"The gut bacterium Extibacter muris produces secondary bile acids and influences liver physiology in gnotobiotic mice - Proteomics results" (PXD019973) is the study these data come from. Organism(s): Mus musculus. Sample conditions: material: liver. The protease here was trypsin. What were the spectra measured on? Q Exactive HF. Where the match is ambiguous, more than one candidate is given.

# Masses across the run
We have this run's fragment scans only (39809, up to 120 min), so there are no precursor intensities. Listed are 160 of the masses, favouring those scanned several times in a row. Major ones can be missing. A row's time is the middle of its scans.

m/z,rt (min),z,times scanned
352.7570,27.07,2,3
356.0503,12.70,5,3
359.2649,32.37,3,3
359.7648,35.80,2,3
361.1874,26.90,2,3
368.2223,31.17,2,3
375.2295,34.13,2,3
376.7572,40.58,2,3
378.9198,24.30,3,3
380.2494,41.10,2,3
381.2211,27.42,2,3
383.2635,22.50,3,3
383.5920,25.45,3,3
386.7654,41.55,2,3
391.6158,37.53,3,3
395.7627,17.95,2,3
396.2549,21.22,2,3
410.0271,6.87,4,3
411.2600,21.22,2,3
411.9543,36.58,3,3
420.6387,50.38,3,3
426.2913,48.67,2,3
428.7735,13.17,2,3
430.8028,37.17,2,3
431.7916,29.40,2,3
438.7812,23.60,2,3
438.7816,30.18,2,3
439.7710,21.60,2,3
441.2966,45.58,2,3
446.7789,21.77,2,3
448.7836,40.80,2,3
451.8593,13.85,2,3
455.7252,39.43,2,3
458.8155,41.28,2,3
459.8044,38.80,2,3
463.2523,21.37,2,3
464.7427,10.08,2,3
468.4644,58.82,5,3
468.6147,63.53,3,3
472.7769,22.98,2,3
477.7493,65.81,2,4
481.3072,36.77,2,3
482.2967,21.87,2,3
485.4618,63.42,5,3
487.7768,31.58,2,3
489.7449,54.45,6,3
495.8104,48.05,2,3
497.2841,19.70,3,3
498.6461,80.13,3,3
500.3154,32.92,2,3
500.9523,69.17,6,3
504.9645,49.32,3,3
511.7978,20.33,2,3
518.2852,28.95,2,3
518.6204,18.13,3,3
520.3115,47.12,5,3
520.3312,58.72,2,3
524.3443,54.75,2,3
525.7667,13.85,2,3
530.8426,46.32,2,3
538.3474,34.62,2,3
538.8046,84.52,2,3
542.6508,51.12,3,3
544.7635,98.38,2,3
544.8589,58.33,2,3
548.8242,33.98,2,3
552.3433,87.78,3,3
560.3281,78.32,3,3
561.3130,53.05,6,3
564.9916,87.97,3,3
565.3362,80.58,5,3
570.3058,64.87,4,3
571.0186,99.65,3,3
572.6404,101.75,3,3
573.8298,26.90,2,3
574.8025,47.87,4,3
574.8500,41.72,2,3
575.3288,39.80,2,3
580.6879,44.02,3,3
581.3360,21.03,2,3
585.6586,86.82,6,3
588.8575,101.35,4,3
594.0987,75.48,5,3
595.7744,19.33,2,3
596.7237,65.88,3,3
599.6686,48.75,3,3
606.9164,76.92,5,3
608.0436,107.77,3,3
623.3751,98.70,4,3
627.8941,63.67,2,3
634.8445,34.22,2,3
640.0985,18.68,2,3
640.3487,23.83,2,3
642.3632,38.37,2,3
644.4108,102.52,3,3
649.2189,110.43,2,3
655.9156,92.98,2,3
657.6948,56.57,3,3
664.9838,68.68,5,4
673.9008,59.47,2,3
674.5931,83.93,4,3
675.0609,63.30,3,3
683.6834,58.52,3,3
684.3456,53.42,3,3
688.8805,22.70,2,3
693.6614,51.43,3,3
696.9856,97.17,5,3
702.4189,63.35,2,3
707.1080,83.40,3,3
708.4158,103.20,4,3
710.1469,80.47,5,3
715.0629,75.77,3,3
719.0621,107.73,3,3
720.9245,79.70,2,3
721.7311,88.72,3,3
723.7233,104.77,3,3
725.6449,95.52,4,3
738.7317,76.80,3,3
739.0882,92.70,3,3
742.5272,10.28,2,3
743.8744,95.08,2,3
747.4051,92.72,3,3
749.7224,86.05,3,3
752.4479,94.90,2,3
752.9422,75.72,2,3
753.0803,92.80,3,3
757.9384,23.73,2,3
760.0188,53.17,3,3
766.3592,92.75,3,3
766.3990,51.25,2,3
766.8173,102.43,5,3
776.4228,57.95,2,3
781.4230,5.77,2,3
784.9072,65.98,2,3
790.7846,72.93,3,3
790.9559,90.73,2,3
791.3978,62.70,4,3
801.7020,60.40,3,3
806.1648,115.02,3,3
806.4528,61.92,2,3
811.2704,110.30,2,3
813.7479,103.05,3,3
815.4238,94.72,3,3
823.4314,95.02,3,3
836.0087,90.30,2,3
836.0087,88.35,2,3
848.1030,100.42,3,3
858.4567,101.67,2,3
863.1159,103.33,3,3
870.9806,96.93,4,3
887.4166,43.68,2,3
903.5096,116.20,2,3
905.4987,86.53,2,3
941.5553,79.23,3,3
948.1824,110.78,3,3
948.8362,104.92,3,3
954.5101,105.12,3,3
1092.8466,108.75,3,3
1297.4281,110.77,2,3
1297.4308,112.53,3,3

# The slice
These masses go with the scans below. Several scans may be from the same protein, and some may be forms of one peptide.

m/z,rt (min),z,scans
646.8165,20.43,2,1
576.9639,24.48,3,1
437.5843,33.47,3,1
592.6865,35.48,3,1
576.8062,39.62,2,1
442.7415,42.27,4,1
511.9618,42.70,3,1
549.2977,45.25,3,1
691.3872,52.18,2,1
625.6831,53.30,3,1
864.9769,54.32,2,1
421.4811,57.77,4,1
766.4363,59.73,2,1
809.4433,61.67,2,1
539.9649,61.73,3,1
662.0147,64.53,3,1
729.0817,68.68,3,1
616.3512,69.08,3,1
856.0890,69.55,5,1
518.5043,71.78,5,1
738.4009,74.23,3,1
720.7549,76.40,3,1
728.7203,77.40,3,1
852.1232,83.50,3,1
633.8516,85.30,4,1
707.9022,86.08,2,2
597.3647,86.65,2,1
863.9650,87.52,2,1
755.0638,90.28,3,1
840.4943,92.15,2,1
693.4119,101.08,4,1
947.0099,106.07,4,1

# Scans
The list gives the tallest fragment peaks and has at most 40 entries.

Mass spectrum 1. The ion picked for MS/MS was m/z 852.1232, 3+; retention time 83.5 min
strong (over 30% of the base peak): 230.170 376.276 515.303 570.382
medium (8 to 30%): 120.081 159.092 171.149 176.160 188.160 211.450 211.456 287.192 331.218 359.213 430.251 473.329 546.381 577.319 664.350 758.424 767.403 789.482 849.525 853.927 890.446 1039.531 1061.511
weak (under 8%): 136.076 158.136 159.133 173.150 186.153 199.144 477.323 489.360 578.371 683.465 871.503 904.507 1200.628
Best hit: [TMT6plex]-EAFSLFDK[TMT6plex]DGDGTITTK[TMT6plex] and a sodium ion in place of a proton (+21.982 Da), position not fixed by the fragments
Confidence: good
Protein: Calmodulin-1 (Calm1, P0DP26)
Peaks accounted for: 230.170: intact tag; 376.276: y1; 359.213: b1; 430.251: b2; 331.218: a1; 849.525: y6; 664.350: b4; 758.424: y10++; 120.081: immonium F; 577.319: b3; 767.403: b9++; 1039.531: b7; 477.323: y2; 578.371: y3

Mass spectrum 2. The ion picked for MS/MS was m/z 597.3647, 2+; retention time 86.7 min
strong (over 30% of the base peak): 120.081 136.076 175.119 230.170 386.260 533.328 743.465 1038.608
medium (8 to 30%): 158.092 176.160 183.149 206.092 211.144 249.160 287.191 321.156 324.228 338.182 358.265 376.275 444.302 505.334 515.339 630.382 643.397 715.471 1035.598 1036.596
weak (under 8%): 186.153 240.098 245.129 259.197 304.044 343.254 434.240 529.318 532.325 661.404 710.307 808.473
Best hit: [TMT6plex]-GVFPLLYR
Confidence: firm
Protein: Pyruvate kinase PKLR (Pklr, P53657)
Peaks accounted for: 533.328: b3; 230.170: intact tag; 175.119: y1; 120.081: immonium F; 386.260: b2; 743.465: b5; 136.076: immonium Y; 358.265: a2; 287.191: b1; 211.144: int PL; 715.471: a5; 321.156: y2-NH3; 183.149: int PL-CO; 158.092: y1-NH3; 324.228: int PLL; 505.334: a3; 630.382: b4; 338.182: y2; 808.473: y6; 661.404: y5; 259.197: a1; 434.240: y3-NH3; 245.129: int FP

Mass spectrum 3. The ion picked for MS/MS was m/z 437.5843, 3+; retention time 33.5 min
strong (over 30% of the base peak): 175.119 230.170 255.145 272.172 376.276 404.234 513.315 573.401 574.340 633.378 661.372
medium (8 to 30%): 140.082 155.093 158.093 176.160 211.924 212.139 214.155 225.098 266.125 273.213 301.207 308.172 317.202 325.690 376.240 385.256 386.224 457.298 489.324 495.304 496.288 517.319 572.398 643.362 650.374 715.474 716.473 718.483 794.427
Best hit: [TMT6plex]-SSLGSHQLPR
Confidence: firm
Protein: BAG family molecular chaperone regulator 3 (Bag3, Q9JLV1)
Peaks accounted for: 230.170: intact tag; 175.119: y1; 574.340: b4; 513.315: y4; 404.234: b2; 255.145: y2-NH3; 633.378: a5; 272.172: y2; 661.372: b5; 517.319: b3; 385.256: y3; 317.202: b1; 643.362: b5-H2O; 496.288: y4-NH3; 158.093: y1-NH3; 489.324: a3; 376.240: a2; 495.304: y4-H2O; 386.224: b2-H2O; 266.125: int HQ; 794.427: y7; 325.690: y5++; 225.098: int SH; 650.374: y5

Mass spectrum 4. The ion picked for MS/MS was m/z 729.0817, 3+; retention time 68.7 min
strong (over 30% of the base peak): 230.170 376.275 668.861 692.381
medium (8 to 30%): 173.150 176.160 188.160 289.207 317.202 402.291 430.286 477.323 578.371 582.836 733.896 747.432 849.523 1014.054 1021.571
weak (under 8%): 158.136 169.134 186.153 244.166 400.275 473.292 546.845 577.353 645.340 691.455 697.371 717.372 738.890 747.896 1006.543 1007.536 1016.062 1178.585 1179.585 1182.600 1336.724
Against scan 1, this peptide measures about 369.12 Da lighter. The peaks in common include that scan's y1, y2, y3 and y6. Shifted by that mass, divided by the ion's charge: that scan's b9++ to 582.836 (b6++ here).
Best hit: [TMT6plex]-SLFDK[TMT6plex]DGDGTITTK[TMT6plex]
Confidence: firm
Protein: Calmodulin-1 (Calm1, P0DP26)
Peaks accounted for: 230.170: intact tag; 692.381: b4; 376.275: y1; 668.861: b8++; 317.202: b1; 582.836: b6++; 578.371: y3; 849.523: y6; 477.323: y2; 430.286: b2; 1021.571: y8; 747.432: y10++; 289.207: a1; 402.291: a2; 577.353: b3; 691.455: y4; 645.340: int DK[TMT6plex]DG; 747.896: b10++; 697.371: b9++; 738.890: b10-H2O++; 1336.724: b8; 473.292: int DK[TMT6plex]

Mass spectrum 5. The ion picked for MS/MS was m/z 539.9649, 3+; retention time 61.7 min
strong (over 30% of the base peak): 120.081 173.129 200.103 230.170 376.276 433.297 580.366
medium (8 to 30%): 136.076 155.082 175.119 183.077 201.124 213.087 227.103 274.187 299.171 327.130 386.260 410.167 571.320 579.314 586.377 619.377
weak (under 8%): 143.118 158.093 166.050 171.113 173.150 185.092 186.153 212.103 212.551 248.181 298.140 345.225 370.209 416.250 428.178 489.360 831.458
Best hit: AQVAQPGGDTIFGK[TMT6plex]
Confidence: good
Protein: Adenosine 5'-monophosphoramidase HINT1 (Hint1, P70349)
Peaks accounted for: 230.170: intact tag; 433.297: y2; 120.081: immonium F; 580.366: y3; 200.103: b2; 376.276: y1; 327.130: int PGGD; 299.171: b3; 183.077: b2-NH3; 155.082: int PG; 212.103: int PGG; 370.209: b4; 143.118: int VA-CO; 428.178: int PGGDT; 171.113: int VA

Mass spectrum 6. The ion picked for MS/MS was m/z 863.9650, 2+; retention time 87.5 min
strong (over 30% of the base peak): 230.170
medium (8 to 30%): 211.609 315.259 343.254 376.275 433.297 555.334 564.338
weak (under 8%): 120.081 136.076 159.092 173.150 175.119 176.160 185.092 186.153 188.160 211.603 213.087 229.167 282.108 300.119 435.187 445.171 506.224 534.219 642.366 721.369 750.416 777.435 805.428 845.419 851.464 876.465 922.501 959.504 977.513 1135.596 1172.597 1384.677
Best hit: [TMT6plex]-LPDSYATWMGK[TMT6plex]
Confidence: firm
Protein: Xaa-Pro dipeptidase (Pepd, Q11136)
Peaks accounted for: 230.170: intact tag; 315.259: a1; 343.254: b1; 376.275: y1; 433.297: y2; 564.338: y3; 555.334: b3; 750.416: y4; 851.464: y5; 213.087: int PD; 300.119: int PDS; 136.076: immonium Y; 1384.677: y10; 876.465: b6; 642.366: b4; 159.092: immonium W; 1172.597: y8; 922.501: y6; 805.428: b5; 534.219: int PDSYA; 977.513: b7; 959.504: b7-H2O; 777.435: a5; 185.092: int PD-CO; 282.108: int PDS-H2O

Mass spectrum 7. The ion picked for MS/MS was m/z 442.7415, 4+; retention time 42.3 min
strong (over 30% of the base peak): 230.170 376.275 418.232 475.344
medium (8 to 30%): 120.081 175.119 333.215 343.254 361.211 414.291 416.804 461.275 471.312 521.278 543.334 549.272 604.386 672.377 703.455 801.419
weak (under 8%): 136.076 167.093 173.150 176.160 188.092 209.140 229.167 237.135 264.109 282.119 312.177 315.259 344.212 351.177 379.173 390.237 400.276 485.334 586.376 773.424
Best hit: [TMT6plex]-MGMPSGHHVEVK[TMT6plex] picked at isotope +1
Confidence: firm
Protein: Zinc finger CCCH-type antiviral protein 1 (Zc3hav1, Q3UPF5)
Peaks accounted for: 230.170: intact tag; 418.232: b2; 376.275: y1; 475.344: y2; 361.211: b1; 604.386: y3; 703.455: y4; 521.278: a3; 549.272: b3; 333.215: a1; 390.237: a2; 379.173: int PSGH; 209.140: int HV-CO; 237.135: int HV; 264.109: int SGH-H2O; 282.119: int SGH; 586.376: y3-H2O

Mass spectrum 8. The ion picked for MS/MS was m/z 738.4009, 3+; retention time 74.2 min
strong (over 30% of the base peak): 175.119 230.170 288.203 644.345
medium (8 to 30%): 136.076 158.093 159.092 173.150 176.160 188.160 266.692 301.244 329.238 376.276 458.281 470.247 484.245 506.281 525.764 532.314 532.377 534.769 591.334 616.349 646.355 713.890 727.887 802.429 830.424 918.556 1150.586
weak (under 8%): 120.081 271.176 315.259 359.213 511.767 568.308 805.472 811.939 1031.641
Best hit: [TMT6plex]-VFDK[TMT6plex]DGNGYISAAELR
Confidence: good
Protein: Calmodulin-1 (Calm1, P0DP26)
Peaks accounted for: 230.170: intact tag; 175.119: y1; 288.203: y2; 646.355: y6; 1150.586: y11; 727.887: b9++; 591.334: b3; 329.238: b1; 301.244: a1; 136.076: immonium Y; 532.314: b5++; 158.093: y1-NH3; 120.081: immonium F; 271.176: y2-NH3; 811.939: y13++

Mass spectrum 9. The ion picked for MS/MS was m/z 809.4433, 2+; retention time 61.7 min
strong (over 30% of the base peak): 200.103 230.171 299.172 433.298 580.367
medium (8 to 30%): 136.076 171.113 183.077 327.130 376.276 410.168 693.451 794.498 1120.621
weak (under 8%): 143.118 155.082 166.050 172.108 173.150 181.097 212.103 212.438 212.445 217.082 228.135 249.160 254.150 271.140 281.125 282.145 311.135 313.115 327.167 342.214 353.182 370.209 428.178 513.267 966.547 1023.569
Same neutral mass as scan 5, in a different charge state and at about the same time. Shared peaks include that scan's b2, b3, b4, y1, y2 and y3.
Best hit: AQVAQPGGDTIFGK[TMT6plex]
Confidence: firm
Protein: Adenosine 5'-monophosphoramidase HINT1 (Hint1, P70349)
Peaks accounted for: 200.103: b2; 230.171: intact tag; 580.367: y3; 299.172: b3; 433.298: y2; 183.077: b2-NH3; 1120.621: y9; 376.276: y1; 327.130: int PGGD; 794.498: y5; 171.113: int VA; 693.451: y4; 370.209: b4; 1023.569: y8; 155.082: int PG; 143.118: int VA-CO; 282.145: b3-NH3; 353.182: b4-NH3; 212.103: int PGG; 172.108: a2; 428.178: int PGGDT; 217.082: int DT; 966.547: y7; 342.214: a4; 228.135: int QV

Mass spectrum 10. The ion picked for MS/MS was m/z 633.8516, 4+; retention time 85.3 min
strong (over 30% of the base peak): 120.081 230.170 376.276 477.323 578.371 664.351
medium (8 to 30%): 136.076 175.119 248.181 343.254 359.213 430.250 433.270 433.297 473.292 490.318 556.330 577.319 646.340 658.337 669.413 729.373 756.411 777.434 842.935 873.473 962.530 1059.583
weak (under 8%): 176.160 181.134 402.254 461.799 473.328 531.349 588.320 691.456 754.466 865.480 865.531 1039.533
Compared with scan 1, this peptide measures about 21.97 Da lighter. Shared peaks include that scan's b1, b2, b3, b4, b7, y1, y2 and y3. Moved by the same mass, divided by the ion's charge: that scan's b9++ to 756.411.
Best hit: [TMT6plex]-EAFSLFDK[TMT6plex]DGDGTITTK[TMT6plex]
Confidence: firm
Protein: Calmodulin-1 (Calm1, P0DP26)
Peaks accounted for: 230.170: intact tag; 376.276: y1; 578.371: y3; 120.081: immonium F; 477.323: y2; 664.351: b4; 646.340: b4-H2O; 430.250: b2; 777.434: b5; 577.319: b3; 359.213: b1; 473.292: int DK[TMT6plex]; 756.411: b9++; 402.254: a2; 588.320: int DK[TMT6plex]D; 1039.533: b7; 691.456: y4

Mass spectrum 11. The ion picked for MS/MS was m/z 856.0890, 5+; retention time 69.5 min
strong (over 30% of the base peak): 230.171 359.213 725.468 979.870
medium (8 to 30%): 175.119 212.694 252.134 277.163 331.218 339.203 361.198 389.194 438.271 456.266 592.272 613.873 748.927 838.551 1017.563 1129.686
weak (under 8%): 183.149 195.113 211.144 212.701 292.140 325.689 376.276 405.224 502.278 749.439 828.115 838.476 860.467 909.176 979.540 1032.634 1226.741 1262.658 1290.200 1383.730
Best hit: [TMT6plex]-EPPPVTQPENK[TMT6plex]PESK[TMT6plex]PGPAGPDLPPGHIPIQVIR
Confidence: good
Protein: BAG family molecular chaperone regulator 3 (Bag3, Q9JLV1)
Peaks accounted for: 725.468: y6; 359.213: b1; 230.171: intact tag; 979.870: b22+++; 1129.686: y10; 613.873: y11++; 456.266: b2; 331.218: a1; 339.203: int PIQ; 252.134: int PGP; 838.551: y7; 175.119: y1; 438.271: int PIQV; 389.194: int PPGH; 1017.563: b23+++; 1032.634: y9; 749.439: b5; 1226.741: y11; 292.140: int PGH; 195.113: int PP; 838.476: b11++; 211.144: int LP; 502.278: int PPGHI; 405.224: int PGHI; 183.149: int LP-CO; 909.176: b20+++

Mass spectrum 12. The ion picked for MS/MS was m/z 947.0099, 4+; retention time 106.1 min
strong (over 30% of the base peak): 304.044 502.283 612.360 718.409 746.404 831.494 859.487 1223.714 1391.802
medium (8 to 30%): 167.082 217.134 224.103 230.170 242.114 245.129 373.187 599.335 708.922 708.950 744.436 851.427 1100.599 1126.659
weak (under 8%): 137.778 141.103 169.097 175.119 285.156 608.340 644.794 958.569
Best hit: [TMT6plex]-ASNPFLPSGAPPTGPSVTNPFQPAPPATLTLNQLR
Confidence: good
Protein: Epsin-1 (Epn1, Q80VP1)
Peaks accounted for: 502.283: b3; 746.404: b5; 859.487: b6; 1391.802: y13; 718.409: a5; 1223.714: y11; 612.360: y11++; 831.494: a6; 599.335: b4; 744.436: y6; 230.170: intact tag; 217.134: int PF-CO; 224.103: int PSG-H2O; 242.114: int PSG; 1126.659: y10; 373.187: int PFQ; 1100.599: b9; 245.129: int PF; 958.569: y8; 169.097: int AP; 175.119: y1; 141.103: int AP-CO

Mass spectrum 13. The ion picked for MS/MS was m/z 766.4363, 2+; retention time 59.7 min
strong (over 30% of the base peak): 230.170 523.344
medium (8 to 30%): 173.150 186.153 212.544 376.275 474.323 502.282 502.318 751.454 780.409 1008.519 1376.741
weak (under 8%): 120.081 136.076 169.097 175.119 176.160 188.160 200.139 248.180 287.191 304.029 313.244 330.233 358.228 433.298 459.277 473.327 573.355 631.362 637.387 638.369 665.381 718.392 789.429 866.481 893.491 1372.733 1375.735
Best hit: unassigned

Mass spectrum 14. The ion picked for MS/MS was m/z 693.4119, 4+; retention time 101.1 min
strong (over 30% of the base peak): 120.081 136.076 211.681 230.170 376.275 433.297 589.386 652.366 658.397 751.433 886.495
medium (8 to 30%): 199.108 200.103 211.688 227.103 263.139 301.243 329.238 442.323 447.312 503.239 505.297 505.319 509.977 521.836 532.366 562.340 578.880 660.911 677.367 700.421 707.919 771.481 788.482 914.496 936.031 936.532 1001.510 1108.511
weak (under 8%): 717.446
Best hit: [TMT6plex]-VISELNGK[TMT6plex]NIEDVIAQGVGK[TMT6plex]
Confidence: firm
Protein: Large ribosomal subunit protein P2 (Rplp2, P99027)
Peaks accounted for: 433.297: y2; 230.170: intact tag; 589.386: y4; 376.275: y1; 658.397: b4; 329.238: b1; 532.366: y3; 442.323: b2; 301.243: a1; 788.482: y6; 771.481: b5; 700.421: y5-NH3; 717.446: y5
Probably mixed in: [TMT6plex]-GFAFVYFENVDDAK[TMT6plex], charge 3, m/z 694.03; its peaks: 447.312: y2; 505.297: b3; 562.340: y3; 652.366: b4; 677.367: y4; 751.433: b5; 914.496: b6

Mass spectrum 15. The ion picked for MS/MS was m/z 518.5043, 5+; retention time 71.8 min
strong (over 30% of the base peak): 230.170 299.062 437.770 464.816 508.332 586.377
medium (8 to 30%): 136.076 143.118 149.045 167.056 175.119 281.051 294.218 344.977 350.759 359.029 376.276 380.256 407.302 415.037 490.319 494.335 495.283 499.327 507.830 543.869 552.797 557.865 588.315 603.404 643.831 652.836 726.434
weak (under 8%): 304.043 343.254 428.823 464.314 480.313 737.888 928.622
Best hit: [TMT6plex]-K[TMT6plex]ILDSVGIEADDDRLNK[TMT6plex]
Confidence: firm
Protein: Large ribosomal subunit protein P2 (Rplp2, P99027)
Peaks accounted for: 464.816: b4++; 586.377: b7++; 508.332: b5++; 230.170: intact tag; 437.770: y5++; 652.836: y9++; 588.315: y8++; 380.256: y4++; 376.276: y1; 495.283: y6++; 552.797: y7++; 490.319: y2; 557.865: b6++; 643.831: y9-H2O++; 407.302: b3++; 499.327: b5-H2O++; 603.404: y3; 294.218: b1++; 350.759: b2++; 737.888: y11++; 928.622: b4

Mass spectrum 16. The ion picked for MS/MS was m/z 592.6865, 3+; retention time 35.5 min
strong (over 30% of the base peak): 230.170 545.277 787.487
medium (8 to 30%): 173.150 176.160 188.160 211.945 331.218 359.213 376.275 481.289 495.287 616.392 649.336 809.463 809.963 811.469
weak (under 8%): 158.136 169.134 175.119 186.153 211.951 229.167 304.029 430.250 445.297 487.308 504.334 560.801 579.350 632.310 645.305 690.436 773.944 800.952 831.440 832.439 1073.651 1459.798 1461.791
Best hit: [TMT6plex]-EADSK[TMT6plex]PVSQK[TMT6plex]
Confidence: firm
Protein: BAG family molecular chaperone regulator 3 (Bag3, Q9JLV1)
Peaks accounted for: 230.170: intact tag; 787.487: y5; 545.277: b3; 376.275: y1; 359.213: b1; 616.392: y7++; 331.218: a1; 495.287: b5++; 632.310: b4; 430.250: b2; 504.334: y2; 690.436: y4; 487.308: y2-NH3

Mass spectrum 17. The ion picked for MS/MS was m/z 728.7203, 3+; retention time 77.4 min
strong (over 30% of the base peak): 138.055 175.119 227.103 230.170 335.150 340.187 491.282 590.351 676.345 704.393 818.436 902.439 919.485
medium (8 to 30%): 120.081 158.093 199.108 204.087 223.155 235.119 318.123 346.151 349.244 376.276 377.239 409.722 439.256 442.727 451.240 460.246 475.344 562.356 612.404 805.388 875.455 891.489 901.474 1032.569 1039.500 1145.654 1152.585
Best hit: [TMT6plex]-FNVNNTILHPEIVEC[Carbamidomethyl]R
Confidence: firm
Protein: Xaa-Pro dipeptidase (Pepd, Q11136)
Peaks accounted for: 902.439: y7; 230.170: intact tag; 227.103: int PE; 491.282: b2; 919.485: b6; 335.150: y2; 818.436: b5; 704.393: b4; 340.187: int PEI; 590.351: b3; 175.119: y1; 676.345: y5; 901.474: b6-H2O; 377.239: b1; 562.356: a3; 318.123: y2-NH3; 891.489: a6; 120.081: immonium F; 1039.500: y8; 199.108: int PE-CO; 1032.569: b7; 158.093: y1-NH3; 805.388: y6; 235.119: int HP; 1152.585: y9; 439.256: int PEIV; 1145.654: b8; 349.244: a1

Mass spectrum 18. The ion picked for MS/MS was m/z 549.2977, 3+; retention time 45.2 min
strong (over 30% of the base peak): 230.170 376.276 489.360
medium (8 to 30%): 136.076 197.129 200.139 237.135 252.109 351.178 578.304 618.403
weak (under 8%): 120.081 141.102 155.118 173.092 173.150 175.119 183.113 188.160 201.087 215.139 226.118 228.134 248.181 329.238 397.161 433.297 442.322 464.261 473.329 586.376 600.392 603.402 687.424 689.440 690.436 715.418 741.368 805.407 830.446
Best hit: NIVHNYSEAEIK[TMT6plex]
Confidence: firm
Protein: Epsin-1 (Epn1, Q80VP1) (or a close relative)
Peaks accounted for: 376.276: y1; 230.170: intact tag; 489.360: y2; 200.139: a2; 136.076: immonium Y; 237.135: int VH; 252.109: int HN; 618.403: y3; 351.178: int VHN; 578.304: b5; 173.092: int EA-CO; 228.134: b2; 201.087: int EA; 689.440: y4; 600.392: y3-H2O; 464.261: b4; 741.368: b6

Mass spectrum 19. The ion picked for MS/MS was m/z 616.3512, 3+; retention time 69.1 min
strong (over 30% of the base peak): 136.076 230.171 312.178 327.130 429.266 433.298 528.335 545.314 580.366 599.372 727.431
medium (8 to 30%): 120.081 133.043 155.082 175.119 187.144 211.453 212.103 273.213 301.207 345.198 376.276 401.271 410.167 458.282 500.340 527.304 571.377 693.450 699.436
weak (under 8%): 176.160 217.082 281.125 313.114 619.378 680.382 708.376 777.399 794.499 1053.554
Against scan 5, the neutral mass is about 229.16 Da heavier. Shared peaks include that scan's y1, y2 and y3. Moved by the same mass: that scan's b2 to 429.266, b3 to 528.335, b4 to 599.372.
Best hit: [TMT6plex]-AQVAQPGGDTIFGK[TMT6plex]
Confidence: firm
Protein: Adenosine 5'-monophosphoramidase HINT1 (Hint1, P70349)
Peaks accounted for: 580.366: y3; 429.266: b2; 528.335: b3; 599.372: b4; 433.298: y2; 727.431: b5; 230.171: intact tag; 327.130: int PGGD; 376.276: y1; 500.340: a3; 301.207: b1; 699.436: a5; 212.103: int PGG; 155.082: int PG; 120.081: immonium F; 693.450: y4; 401.271: a2; 273.213: a1; 571.377: a4; 217.082: int DT; 1053.554: b9; 794.499: y5

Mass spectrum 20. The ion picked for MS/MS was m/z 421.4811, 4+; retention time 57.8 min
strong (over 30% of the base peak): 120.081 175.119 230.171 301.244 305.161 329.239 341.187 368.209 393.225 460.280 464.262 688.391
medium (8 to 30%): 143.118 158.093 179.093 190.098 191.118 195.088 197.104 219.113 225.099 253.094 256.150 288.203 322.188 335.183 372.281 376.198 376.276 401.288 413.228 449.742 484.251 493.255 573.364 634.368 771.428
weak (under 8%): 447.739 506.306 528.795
Best hit: [TMT6plex]-VMLDHSHGLAAFR
Confidence: firm
Protein: Gamma-glutamylaminecyclotransferase (Ggact, Q923B0)
Peaks accounted for: 329.239: b1; 175.119: y1; 230.171: intact tag; 460.280: b2; 120.081: immonium F; 688.391: b4; 464.262: y4; 301.244: a1; 305.161: y2-NH3; 393.225: y3; 225.099: int HS; 158.093: y1-NH3; 253.094: int DH; 322.188: y2; 634.368: y6; 191.118: int AF-CO; 573.364: b3; 197.104: int HS-CO; 195.088: int HG; 413.228: b5++; 376.198: y3-NH3; 771.428: y7; 219.113: int AF; 447.739: b6-H2O++

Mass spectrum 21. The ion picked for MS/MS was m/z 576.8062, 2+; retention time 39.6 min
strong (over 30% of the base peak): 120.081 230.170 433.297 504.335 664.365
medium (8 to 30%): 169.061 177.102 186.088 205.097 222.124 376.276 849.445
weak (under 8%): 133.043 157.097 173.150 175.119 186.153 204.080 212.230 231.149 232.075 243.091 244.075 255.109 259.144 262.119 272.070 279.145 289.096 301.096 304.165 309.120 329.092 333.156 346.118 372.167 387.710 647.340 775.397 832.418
Best hit: VGFGQC[Carbamidomethyl]AGK[TMT6plex]
Confidence: firm
Protein: Fumarylacetoacetase (Fah, P35505)
Peaks accounted for: 120.081: immonium F; 433.297: y2; 504.335: y3; 664.365: y4; 230.170: intact tag; 205.097: int GF; 376.276: y1; 177.102: int GF-CO; 186.088: int GQ; 849.445: y6; 204.080: int C[Carbamidomethyl]A-CO; 775.397: y5-NH3; 333.156: int FGQ; 157.097: b2; 133.043: immonium C(cam); 262.119: int GFG; 346.118: int GQC[Carbamidomethyl]; 647.340: y4-NH3; 232.075: int C[Carbamidomethyl]A; 289.096: int QC[Carbamidomethyl]; 304.165: b3; 832.418: y6-NH3

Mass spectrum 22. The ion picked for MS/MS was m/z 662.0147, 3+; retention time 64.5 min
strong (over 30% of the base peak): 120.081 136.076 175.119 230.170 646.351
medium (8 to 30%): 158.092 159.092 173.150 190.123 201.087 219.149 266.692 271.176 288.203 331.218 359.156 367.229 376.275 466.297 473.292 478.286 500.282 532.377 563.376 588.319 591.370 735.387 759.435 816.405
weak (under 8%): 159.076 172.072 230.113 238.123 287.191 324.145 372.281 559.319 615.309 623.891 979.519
Compared with scan 8, this peptide measures about 229.16 Da lighter. The peaks in common include that scan's y1, y2 and y6.
Best hit: VFDK[TMT6plex]DGNGYISAAELR
Confidence: good
Protein: Calmodulin-1 (Calm1, P0DP26)
Peaks accounted for: 230.170: intact tag; 120.081: immonium F; 175.119: y1; 646.351: y6; 136.076: immonium Y; 288.203: y2; 759.435: y7; 271.176: y2-NH3; 219.149: a2; 158.092: y1-NH3; 588.319: int DK[TMT6plex]D; 735.387: int FDK[TMT6plex]D; 359.156: int SAAE; 979.519: y9; 230.113: int SAA; 559.319: y5

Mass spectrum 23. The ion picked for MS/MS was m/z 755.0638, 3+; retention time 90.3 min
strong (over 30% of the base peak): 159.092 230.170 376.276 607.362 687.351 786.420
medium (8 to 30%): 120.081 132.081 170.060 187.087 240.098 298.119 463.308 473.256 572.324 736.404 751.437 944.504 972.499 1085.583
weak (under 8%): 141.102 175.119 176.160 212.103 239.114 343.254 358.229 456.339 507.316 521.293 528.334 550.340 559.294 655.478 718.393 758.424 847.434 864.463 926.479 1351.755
Best hit: [TMT6plex]-QDVDVWLWQQEGSSK[TMT6plex]
Confidence: firm
Protein: 3-hydroxyanthranilate 3,4-dioxygenase (Haao, Q78JT3)
Peaks accounted for: 159.092: immonium W; 687.351: b4; 786.420: b5; 230.170: intact tag; 607.362: y4; 376.276: y1; 972.499: b6; 473.256: b2; 463.308: y2; 736.404: y5; 1085.583: b7; 572.324: b3; 944.504: a6; 358.229: b1; 550.340: y3; 864.463: y6; 758.424: a5; 847.434: y6-NH3; 718.393: y5-H2O

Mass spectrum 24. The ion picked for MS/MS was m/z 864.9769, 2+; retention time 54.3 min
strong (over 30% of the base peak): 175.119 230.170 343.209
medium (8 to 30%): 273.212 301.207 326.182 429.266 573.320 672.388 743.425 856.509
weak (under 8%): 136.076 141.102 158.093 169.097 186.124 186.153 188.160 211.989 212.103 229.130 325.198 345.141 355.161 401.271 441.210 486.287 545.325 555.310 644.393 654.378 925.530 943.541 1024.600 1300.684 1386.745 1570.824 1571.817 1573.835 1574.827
Best hit: [TMT6plex]-AQGSVALSVTQDPAR
Confidence: firm
Protein: 3-hydroxyanthranilate 3,4-dioxygenase (Haao, Q78JT3)
Peaks accounted for: 343.209: y3; 175.119: y1; 230.170: intact tag; 743.425: b6; 301.207: b1; 573.320: b4; 326.182: y3-NH3; 672.388: b5; 429.266: b2; 856.509: b7; 273.212: a1; 169.097: int PA; 943.541: b8; 325.198: y3-H2O; 644.393: a5; 486.287: b3; 545.325: a4; 925.530: b8-H2O; 229.130: y2-NH3; 158.093: y1-NH3; 401.271: a2; 141.102: int PA-CO; 1386.745: b12; 1300.684: y13; 654.378: b5-H2O; 345.141: int TQD; 1024.600: b9-H2O; 555.310: b4-H2O; 441.210: y4-NH3

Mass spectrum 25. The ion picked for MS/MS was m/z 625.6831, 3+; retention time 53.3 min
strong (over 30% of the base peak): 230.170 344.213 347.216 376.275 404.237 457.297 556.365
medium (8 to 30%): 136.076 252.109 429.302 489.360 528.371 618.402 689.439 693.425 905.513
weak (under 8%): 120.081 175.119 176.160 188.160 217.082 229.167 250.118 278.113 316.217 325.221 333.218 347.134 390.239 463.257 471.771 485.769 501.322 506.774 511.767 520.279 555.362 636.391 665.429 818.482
Against scan 18, the neutral mass is about 229.16 Da heavier. The peaks in common include scan 18's y1, y2, y3 and y4. Shifted by that mass: that scan's b2 to 457.297, b4 to 693.425.
Best hit: [TMT6plex]-NIVHNYSEAEIK[TMT6plex]
Confidence: firm
Protein: Epsin-1 (Epn1, Q80VP1) (or a close relative)
Peaks accounted for: 556.365: b3; 457.297: b2; 230.170: intact tag; 376.275: y1; 347.216: b4++; 404.237: b5++; 344.213: b1; 489.360: y2; 429.302: a2; 689.439: y4; 136.076: immonium Y; 618.402: y3; 693.425: b4; 252.109: int HN; 905.513: y6; 528.371: a3; 250.118: int NY-CO; 485.769: b6++; 665.429: a4; 818.482: y5; 520.279: b7-H2O++; 316.217: a1; 217.082: int SE; 278.113: int NY

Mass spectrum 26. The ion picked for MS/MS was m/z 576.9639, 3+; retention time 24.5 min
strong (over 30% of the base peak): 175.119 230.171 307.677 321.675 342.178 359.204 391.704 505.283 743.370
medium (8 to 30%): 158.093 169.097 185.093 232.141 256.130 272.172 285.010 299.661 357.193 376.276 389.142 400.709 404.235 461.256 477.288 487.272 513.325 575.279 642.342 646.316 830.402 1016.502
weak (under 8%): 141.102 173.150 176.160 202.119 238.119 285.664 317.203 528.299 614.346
Best hit: [TMT6plex]-SSTHASVSPASEPSR
Confidence: firm
Protein: Zinc finger CCCH-type antiviral protein 1 (Zc3hav1, Q3UPF5)
Peaks accounted for: 505.283: b3; 321.675: b4++; 230.171: intact tag; 391.704: b6-H2O++; 175.119: y1; 359.204: y3; 743.370: y7; 342.178: y3-NH3; 487.272: b3-H2O; 357.193: b5++; 404.235: b2; 477.288: a3; 830.402: y8; 400.709: b6++; 646.316: y6; 185.093: int SP; 1016.502: y10; 256.130: int SPA; 642.342: b4; 575.279: y5; 158.093: y1-NH3; 169.097: int PA; 317.203: b1; 141.102: int PA-CO; 238.119: int SPA-H2O; 614.346: a4

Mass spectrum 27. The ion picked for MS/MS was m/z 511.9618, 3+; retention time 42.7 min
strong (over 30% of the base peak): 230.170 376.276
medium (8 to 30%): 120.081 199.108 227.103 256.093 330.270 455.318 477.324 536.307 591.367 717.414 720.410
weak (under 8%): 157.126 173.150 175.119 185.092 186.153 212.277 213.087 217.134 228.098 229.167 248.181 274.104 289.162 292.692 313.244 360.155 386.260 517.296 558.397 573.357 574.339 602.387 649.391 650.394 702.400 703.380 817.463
Best hit: K[TMT6plex]PFDPENTK[TMT6plex]
Confidence: good
Alternative assignments: [TMT6plex]-KPFDPENTK[TMT6plex] - speculative
Too few site-determining ions to place the modification firmly.
Protein: Alpha-1-antitrypsin 1-5 (Serpina1e, Q00898)
Peaks accounted for (first sequence): 230.170: intact tag; 376.276: y1; 591.367: y3; 717.414: b4; 477.324: y2; 199.108: int PE-CO; 455.318: b2; 720.410: y4; 330.270: a1; 120.081: immonium F; 227.103: int PE; 360.155: int PFD; 574.339: y3-NH3; 292.692: b3-H2O++; 817.463: y5; 702.400: y4-H2O; 703.380: y4-NH3; 602.387: b3; 573.357: y3-H2O; 185.092: int DP-CO; 213.087: int DP

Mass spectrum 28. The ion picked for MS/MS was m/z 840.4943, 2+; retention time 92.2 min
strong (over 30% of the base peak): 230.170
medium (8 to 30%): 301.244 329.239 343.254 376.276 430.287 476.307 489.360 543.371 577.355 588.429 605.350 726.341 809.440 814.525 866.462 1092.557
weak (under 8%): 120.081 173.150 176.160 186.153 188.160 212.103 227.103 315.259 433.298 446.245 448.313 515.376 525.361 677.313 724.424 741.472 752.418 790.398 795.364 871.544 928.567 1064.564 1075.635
Best hit: [TMT6plex]-VFEFGGPEVLK[TMT6plex]
Confidence: firm
Protein: Quinone oxidoreductase (Cryz, P47199)
Peaks accounted for: 230.170: intact tag; 376.276: y1; 329.239: b1; 301.244: a1; 605.350: b3; 489.360: y2; 476.307: b2; 577.355: a3; 1092.557: b8; 809.440: b5; 588.429: y3; 814.525: y5; 866.462: b6; 752.418: b4; 227.103: int PE; 120.081: immonium F; 928.567: y7; 724.424: a4; 1075.635: y8; 448.313: a2; 212.103: int GGP; 871.544: y6; 1064.564: a8

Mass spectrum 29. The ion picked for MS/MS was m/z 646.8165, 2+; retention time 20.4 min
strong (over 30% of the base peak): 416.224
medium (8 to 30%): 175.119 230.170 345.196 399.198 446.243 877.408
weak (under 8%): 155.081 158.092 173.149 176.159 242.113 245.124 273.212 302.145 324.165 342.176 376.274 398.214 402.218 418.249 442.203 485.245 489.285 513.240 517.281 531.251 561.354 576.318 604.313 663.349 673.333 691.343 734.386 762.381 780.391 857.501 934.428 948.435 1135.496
Best hit: [TMT6plex]-DTASSAN[Deamidated]GPSR
Confidence: firm
Protein: BAG family molecular chaperone regulator 3 (Bag3, Q9JLV1)
Peaks accounted for: 416.224: y4; 230.170: intact tag; 175.119: y1; 877.408: b7; 345.196: b1; 399.198: y4-NH3; 446.243: b2; 398.214: y4-H2O; 517.281: b3; 762.381: b6; 604.313: b4; 691.343: b5; 342.176: y3-NH3; 418.249: a2; 155.081: int GP; 531.251: y5; 158.092: y1-NH3; 673.333: b5-H2O; 934.428: b8; 245.124: y2-NH3; 513.240: y5-H2O; 576.318: a4; 489.285: a3; 948.435: y10; 663.349: a5; 734.386: a6; 242.113: int GPS

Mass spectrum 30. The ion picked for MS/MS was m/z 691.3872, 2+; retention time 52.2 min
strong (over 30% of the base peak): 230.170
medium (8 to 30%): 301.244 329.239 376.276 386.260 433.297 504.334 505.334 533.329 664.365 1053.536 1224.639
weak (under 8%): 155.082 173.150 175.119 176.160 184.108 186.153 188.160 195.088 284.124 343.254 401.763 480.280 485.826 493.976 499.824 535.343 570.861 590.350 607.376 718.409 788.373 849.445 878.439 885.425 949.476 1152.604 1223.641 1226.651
Compared with scan 21, this peptide measures about 229.16 Da heavier. The peaks in common include scan 21's y1, y2, y3, y4 and y6. Moved by the same mass: that scan's b2 to 386.260, b3 to 533.329.
Best hit: [TMT6plex]-VGFGQC[Carbamidomethyl]AGK[TMT6plex]
Confidence: firm
Protein: Fumarylacetoacetase (Fah, P35505)
Peaks accounted for: 230.170: intact tag; 301.244: a1; 329.239: b1; 433.297: y2; 386.260: b2; 1053.536: y8; 376.276: y1; 664.365: y4; 505.334: a3; 533.329: b3; 504.334: y3; 849.445: y6; 718.409: b5; 590.350: b4; 878.439: b6; 949.476: b7

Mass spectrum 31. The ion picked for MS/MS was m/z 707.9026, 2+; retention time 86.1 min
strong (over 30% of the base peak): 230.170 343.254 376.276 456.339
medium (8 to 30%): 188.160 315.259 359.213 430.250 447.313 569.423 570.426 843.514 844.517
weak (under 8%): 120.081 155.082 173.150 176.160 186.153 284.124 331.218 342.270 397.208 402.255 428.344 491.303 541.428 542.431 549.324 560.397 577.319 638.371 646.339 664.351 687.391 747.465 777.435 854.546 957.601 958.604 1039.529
Against scan 10, this peptide measures about 1117.59 Da lighter. Shared peaks include that scan's b1, b2, b3, b4, b5, b7 and y1.
Best hit: [TMT6plex]-EAFSLFDK[TMT6plex]
Confidence: firm
Protein: Calmodulin-1 (Calm1, P0DP26) (or a close relative)
Peaks accounted for: 230.170: intact tag; 376.276: y1; 359.213: b1; 430.250: b2; 664.351: b4; 331.218: a1; 577.319: b3; 491.303: y2; 402.255: a2; 1039.529: b7; 638.371: y3; 549.324: a3; 120.081: immonium F; 646.339: b4-H2O; 777.435: b5

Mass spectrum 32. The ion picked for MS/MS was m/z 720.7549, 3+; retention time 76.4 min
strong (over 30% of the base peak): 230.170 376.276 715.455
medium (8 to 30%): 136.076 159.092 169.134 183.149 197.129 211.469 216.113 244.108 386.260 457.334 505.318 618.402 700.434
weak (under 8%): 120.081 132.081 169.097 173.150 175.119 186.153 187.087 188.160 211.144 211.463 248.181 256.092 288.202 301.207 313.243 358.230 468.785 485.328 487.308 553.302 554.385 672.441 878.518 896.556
Best hit: GWVK[TMT6plex]PVIGSEYPLEK[TMT6plex]
Confidence: firm
Protein: Quinone oxidoreductase (Cryz, P47199)
Peaks accounted for: 230.170: intact tag; 715.455: y4; 376.276: y1; 505.318: y2; 618.402: y3; 700.434: b4; 136.076: immonium Y; 244.108: b2; 159.092: immonium W; 216.113: a2; 672.441: a4; 878.518: y5; 554.385: int VK[TMT6plex]P; 358.230: y4++; 487.308: y2-H2O; 896.556: b6

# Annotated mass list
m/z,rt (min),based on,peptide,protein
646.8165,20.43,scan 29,[TMT6plex]-DTASSAN[Deamidated]GPSR,Bag3
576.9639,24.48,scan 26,[TMT6plex]-SSTHASVSPASEPSR,Zc3hav1
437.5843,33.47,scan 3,[TMT6plex]-SSLGSHQLPR,Bag3
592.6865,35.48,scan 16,[TMT6plex]-EADSK[TMT6plex]PVSQK[TMT6plex],Bag3
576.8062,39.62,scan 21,VGFGQC[Carbamidomethyl]AGK[TMT6plex],Fah
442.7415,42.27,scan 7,[TMT6plex]-MGMPSGHHVEVK[TMT6plex] picked at isotope +1,Zc3hav1
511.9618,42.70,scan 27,K[TMT6plex]PFDPENTK[TMT6plex] (site uncertain),Serpina1e
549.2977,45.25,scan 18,NIVHNYSEAEIK[TMT6plex],Epn1 (or a close relative)
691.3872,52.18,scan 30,[TMT6plex]-VGFGQC[Carbamidomethyl]AGK[TMT6plex],Fah
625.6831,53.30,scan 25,[TMT6plex]-NIVHNYSEAEIK[TMT6plex],Epn1 (or a close relative)
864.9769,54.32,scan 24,[TMT6plex]-AQGSVALSVTQDPAR,Haao
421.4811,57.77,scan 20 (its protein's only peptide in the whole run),[TMT6plex]-VMLDHSHGLAAFR,Ggact (rests on one peptide)
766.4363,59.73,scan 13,no label,-
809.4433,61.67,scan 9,AQVAQPGGDTIFGK[TMT6plex],Hint1
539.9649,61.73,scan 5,AQVAQPGGDTIFGK[TMT6plex],Hint1
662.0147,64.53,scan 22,VFDK[TMT6plex]DGNGYISAAELR,Calm1
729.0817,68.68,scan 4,[TMT6plex]-SLFDK[TMT6plex]DGDGTITTK[TMT6plex],Calm1
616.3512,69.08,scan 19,[TMT6plex]-AQVAQPGGDTIFGK[TMT6plex],Hint1
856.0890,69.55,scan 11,[TMT6plex]-EPPPVTQPENK[TMT6plex]PESK[TMT6plex]PGPAGPDLPPGHIPIQVIR,Bag3
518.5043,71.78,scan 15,[TMT6plex]-K[TMT6plex]ILDSVGIEADDDRLNK[TMT6plex],Rplp2
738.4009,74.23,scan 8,[TMT6plex]-VFDK[TMT6plex]DGNGYISAAELR,Calm1
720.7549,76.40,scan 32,GWVK[TMT6plex]PVIGSEYPLEK[TMT6plex],Cryz
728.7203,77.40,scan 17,[TMT6plex]-FNVNNTILHPEIVEC[Carbamidomethyl]R,Pepd
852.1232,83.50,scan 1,[TMT6plex]-EAFSLFDK[TMT6plex]DGDGTITTK[TMT6plex] with a sodium ion in place of a proton (+21.982 Da); the site is not settled,Calm1
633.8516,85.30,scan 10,[TMT6plex]-EAFSLFDK[TMT6plex]DGDGTITTK[TMT6plex],Calm1
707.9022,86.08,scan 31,[TMT6plex]-EAFSLFDK[TMT6plex],Calm1 (or a close relative)
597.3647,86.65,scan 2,[TMT6plex]-GVFPLLYR,Pklr
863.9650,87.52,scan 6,[TMT6plex]-LPDSYATWMGK[TMT6plex],Pepd
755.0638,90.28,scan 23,[TMT6plex]-QDVDVWLWQQEGSSK[TMT6plex],Haao
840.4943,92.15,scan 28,[TMT6plex]-VFEFGGPEVLK[TMT6plex],Cryz
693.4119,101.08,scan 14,[TMT6plex]-VISELNGK[TMT6plex]NIEDVIAQGVGK[TMT6plex],Rplp2
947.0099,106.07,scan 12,[TMT6plex]-ASNPFLPSGAPPTGPSVTNPFQPAPPATLTLNQLR,Epn1

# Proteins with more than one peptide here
- Scans 1, 4, 8, 10, 22 and 31: 4 peptides of Calmodulin-1 (Calm1, P0DP26). These scans cover residues 15-31 and 92-107 of its 149 residues. 1 of the peptides could also come from a close relative.
- Scans 3, 11, 16 and 29: 4 peptides of BAG family molecular chaperone regulator 3 (Bag3, Q9JLV1). These scans cover residues 63-73, 200-209, 315-348 and 350-359 of its 577 residues.
- Scans 6 and 17: 2 peptides of Xaa-Pro dipeptidase (Pepd, Q11136). These scans cover residues 100-110 and 169-184 of its 493 residues.
- Scans 7 and 26: 2 peptides of Zinc finger CCCH-type antiviral protein 1 (Zc3hav1, Q3UPF5). These scans cover residues 369-380 and 557-571 of its 946 residues.
- Scans 12, 18 and 25: 2 peptides of Epsin-1 (Epn1, Q80VP1). These scans cover residues 12-23 and 499-533 of its 575 residues. 1 of the peptides could also come from a close relative.
- Scans 14 and 15: 2 peptides of Large ribosomal subunit protein P2 (Rplp2, P99027). These scans cover residues 25-61 of its 115 residues.
- Scans 23 and 24: 2 peptides of 3-hydroxyanthranilate 3,4-dioxygenase (Haao, Q78JT3). These scans cover residues 224-238 and 267-281 of its 286 residues.
- Scans 28 and 32: 2 peptides of Quinone oxidoreductase (Cryz, P47199). These scans cover residues 13-23 and 295-309 of its 331 residues.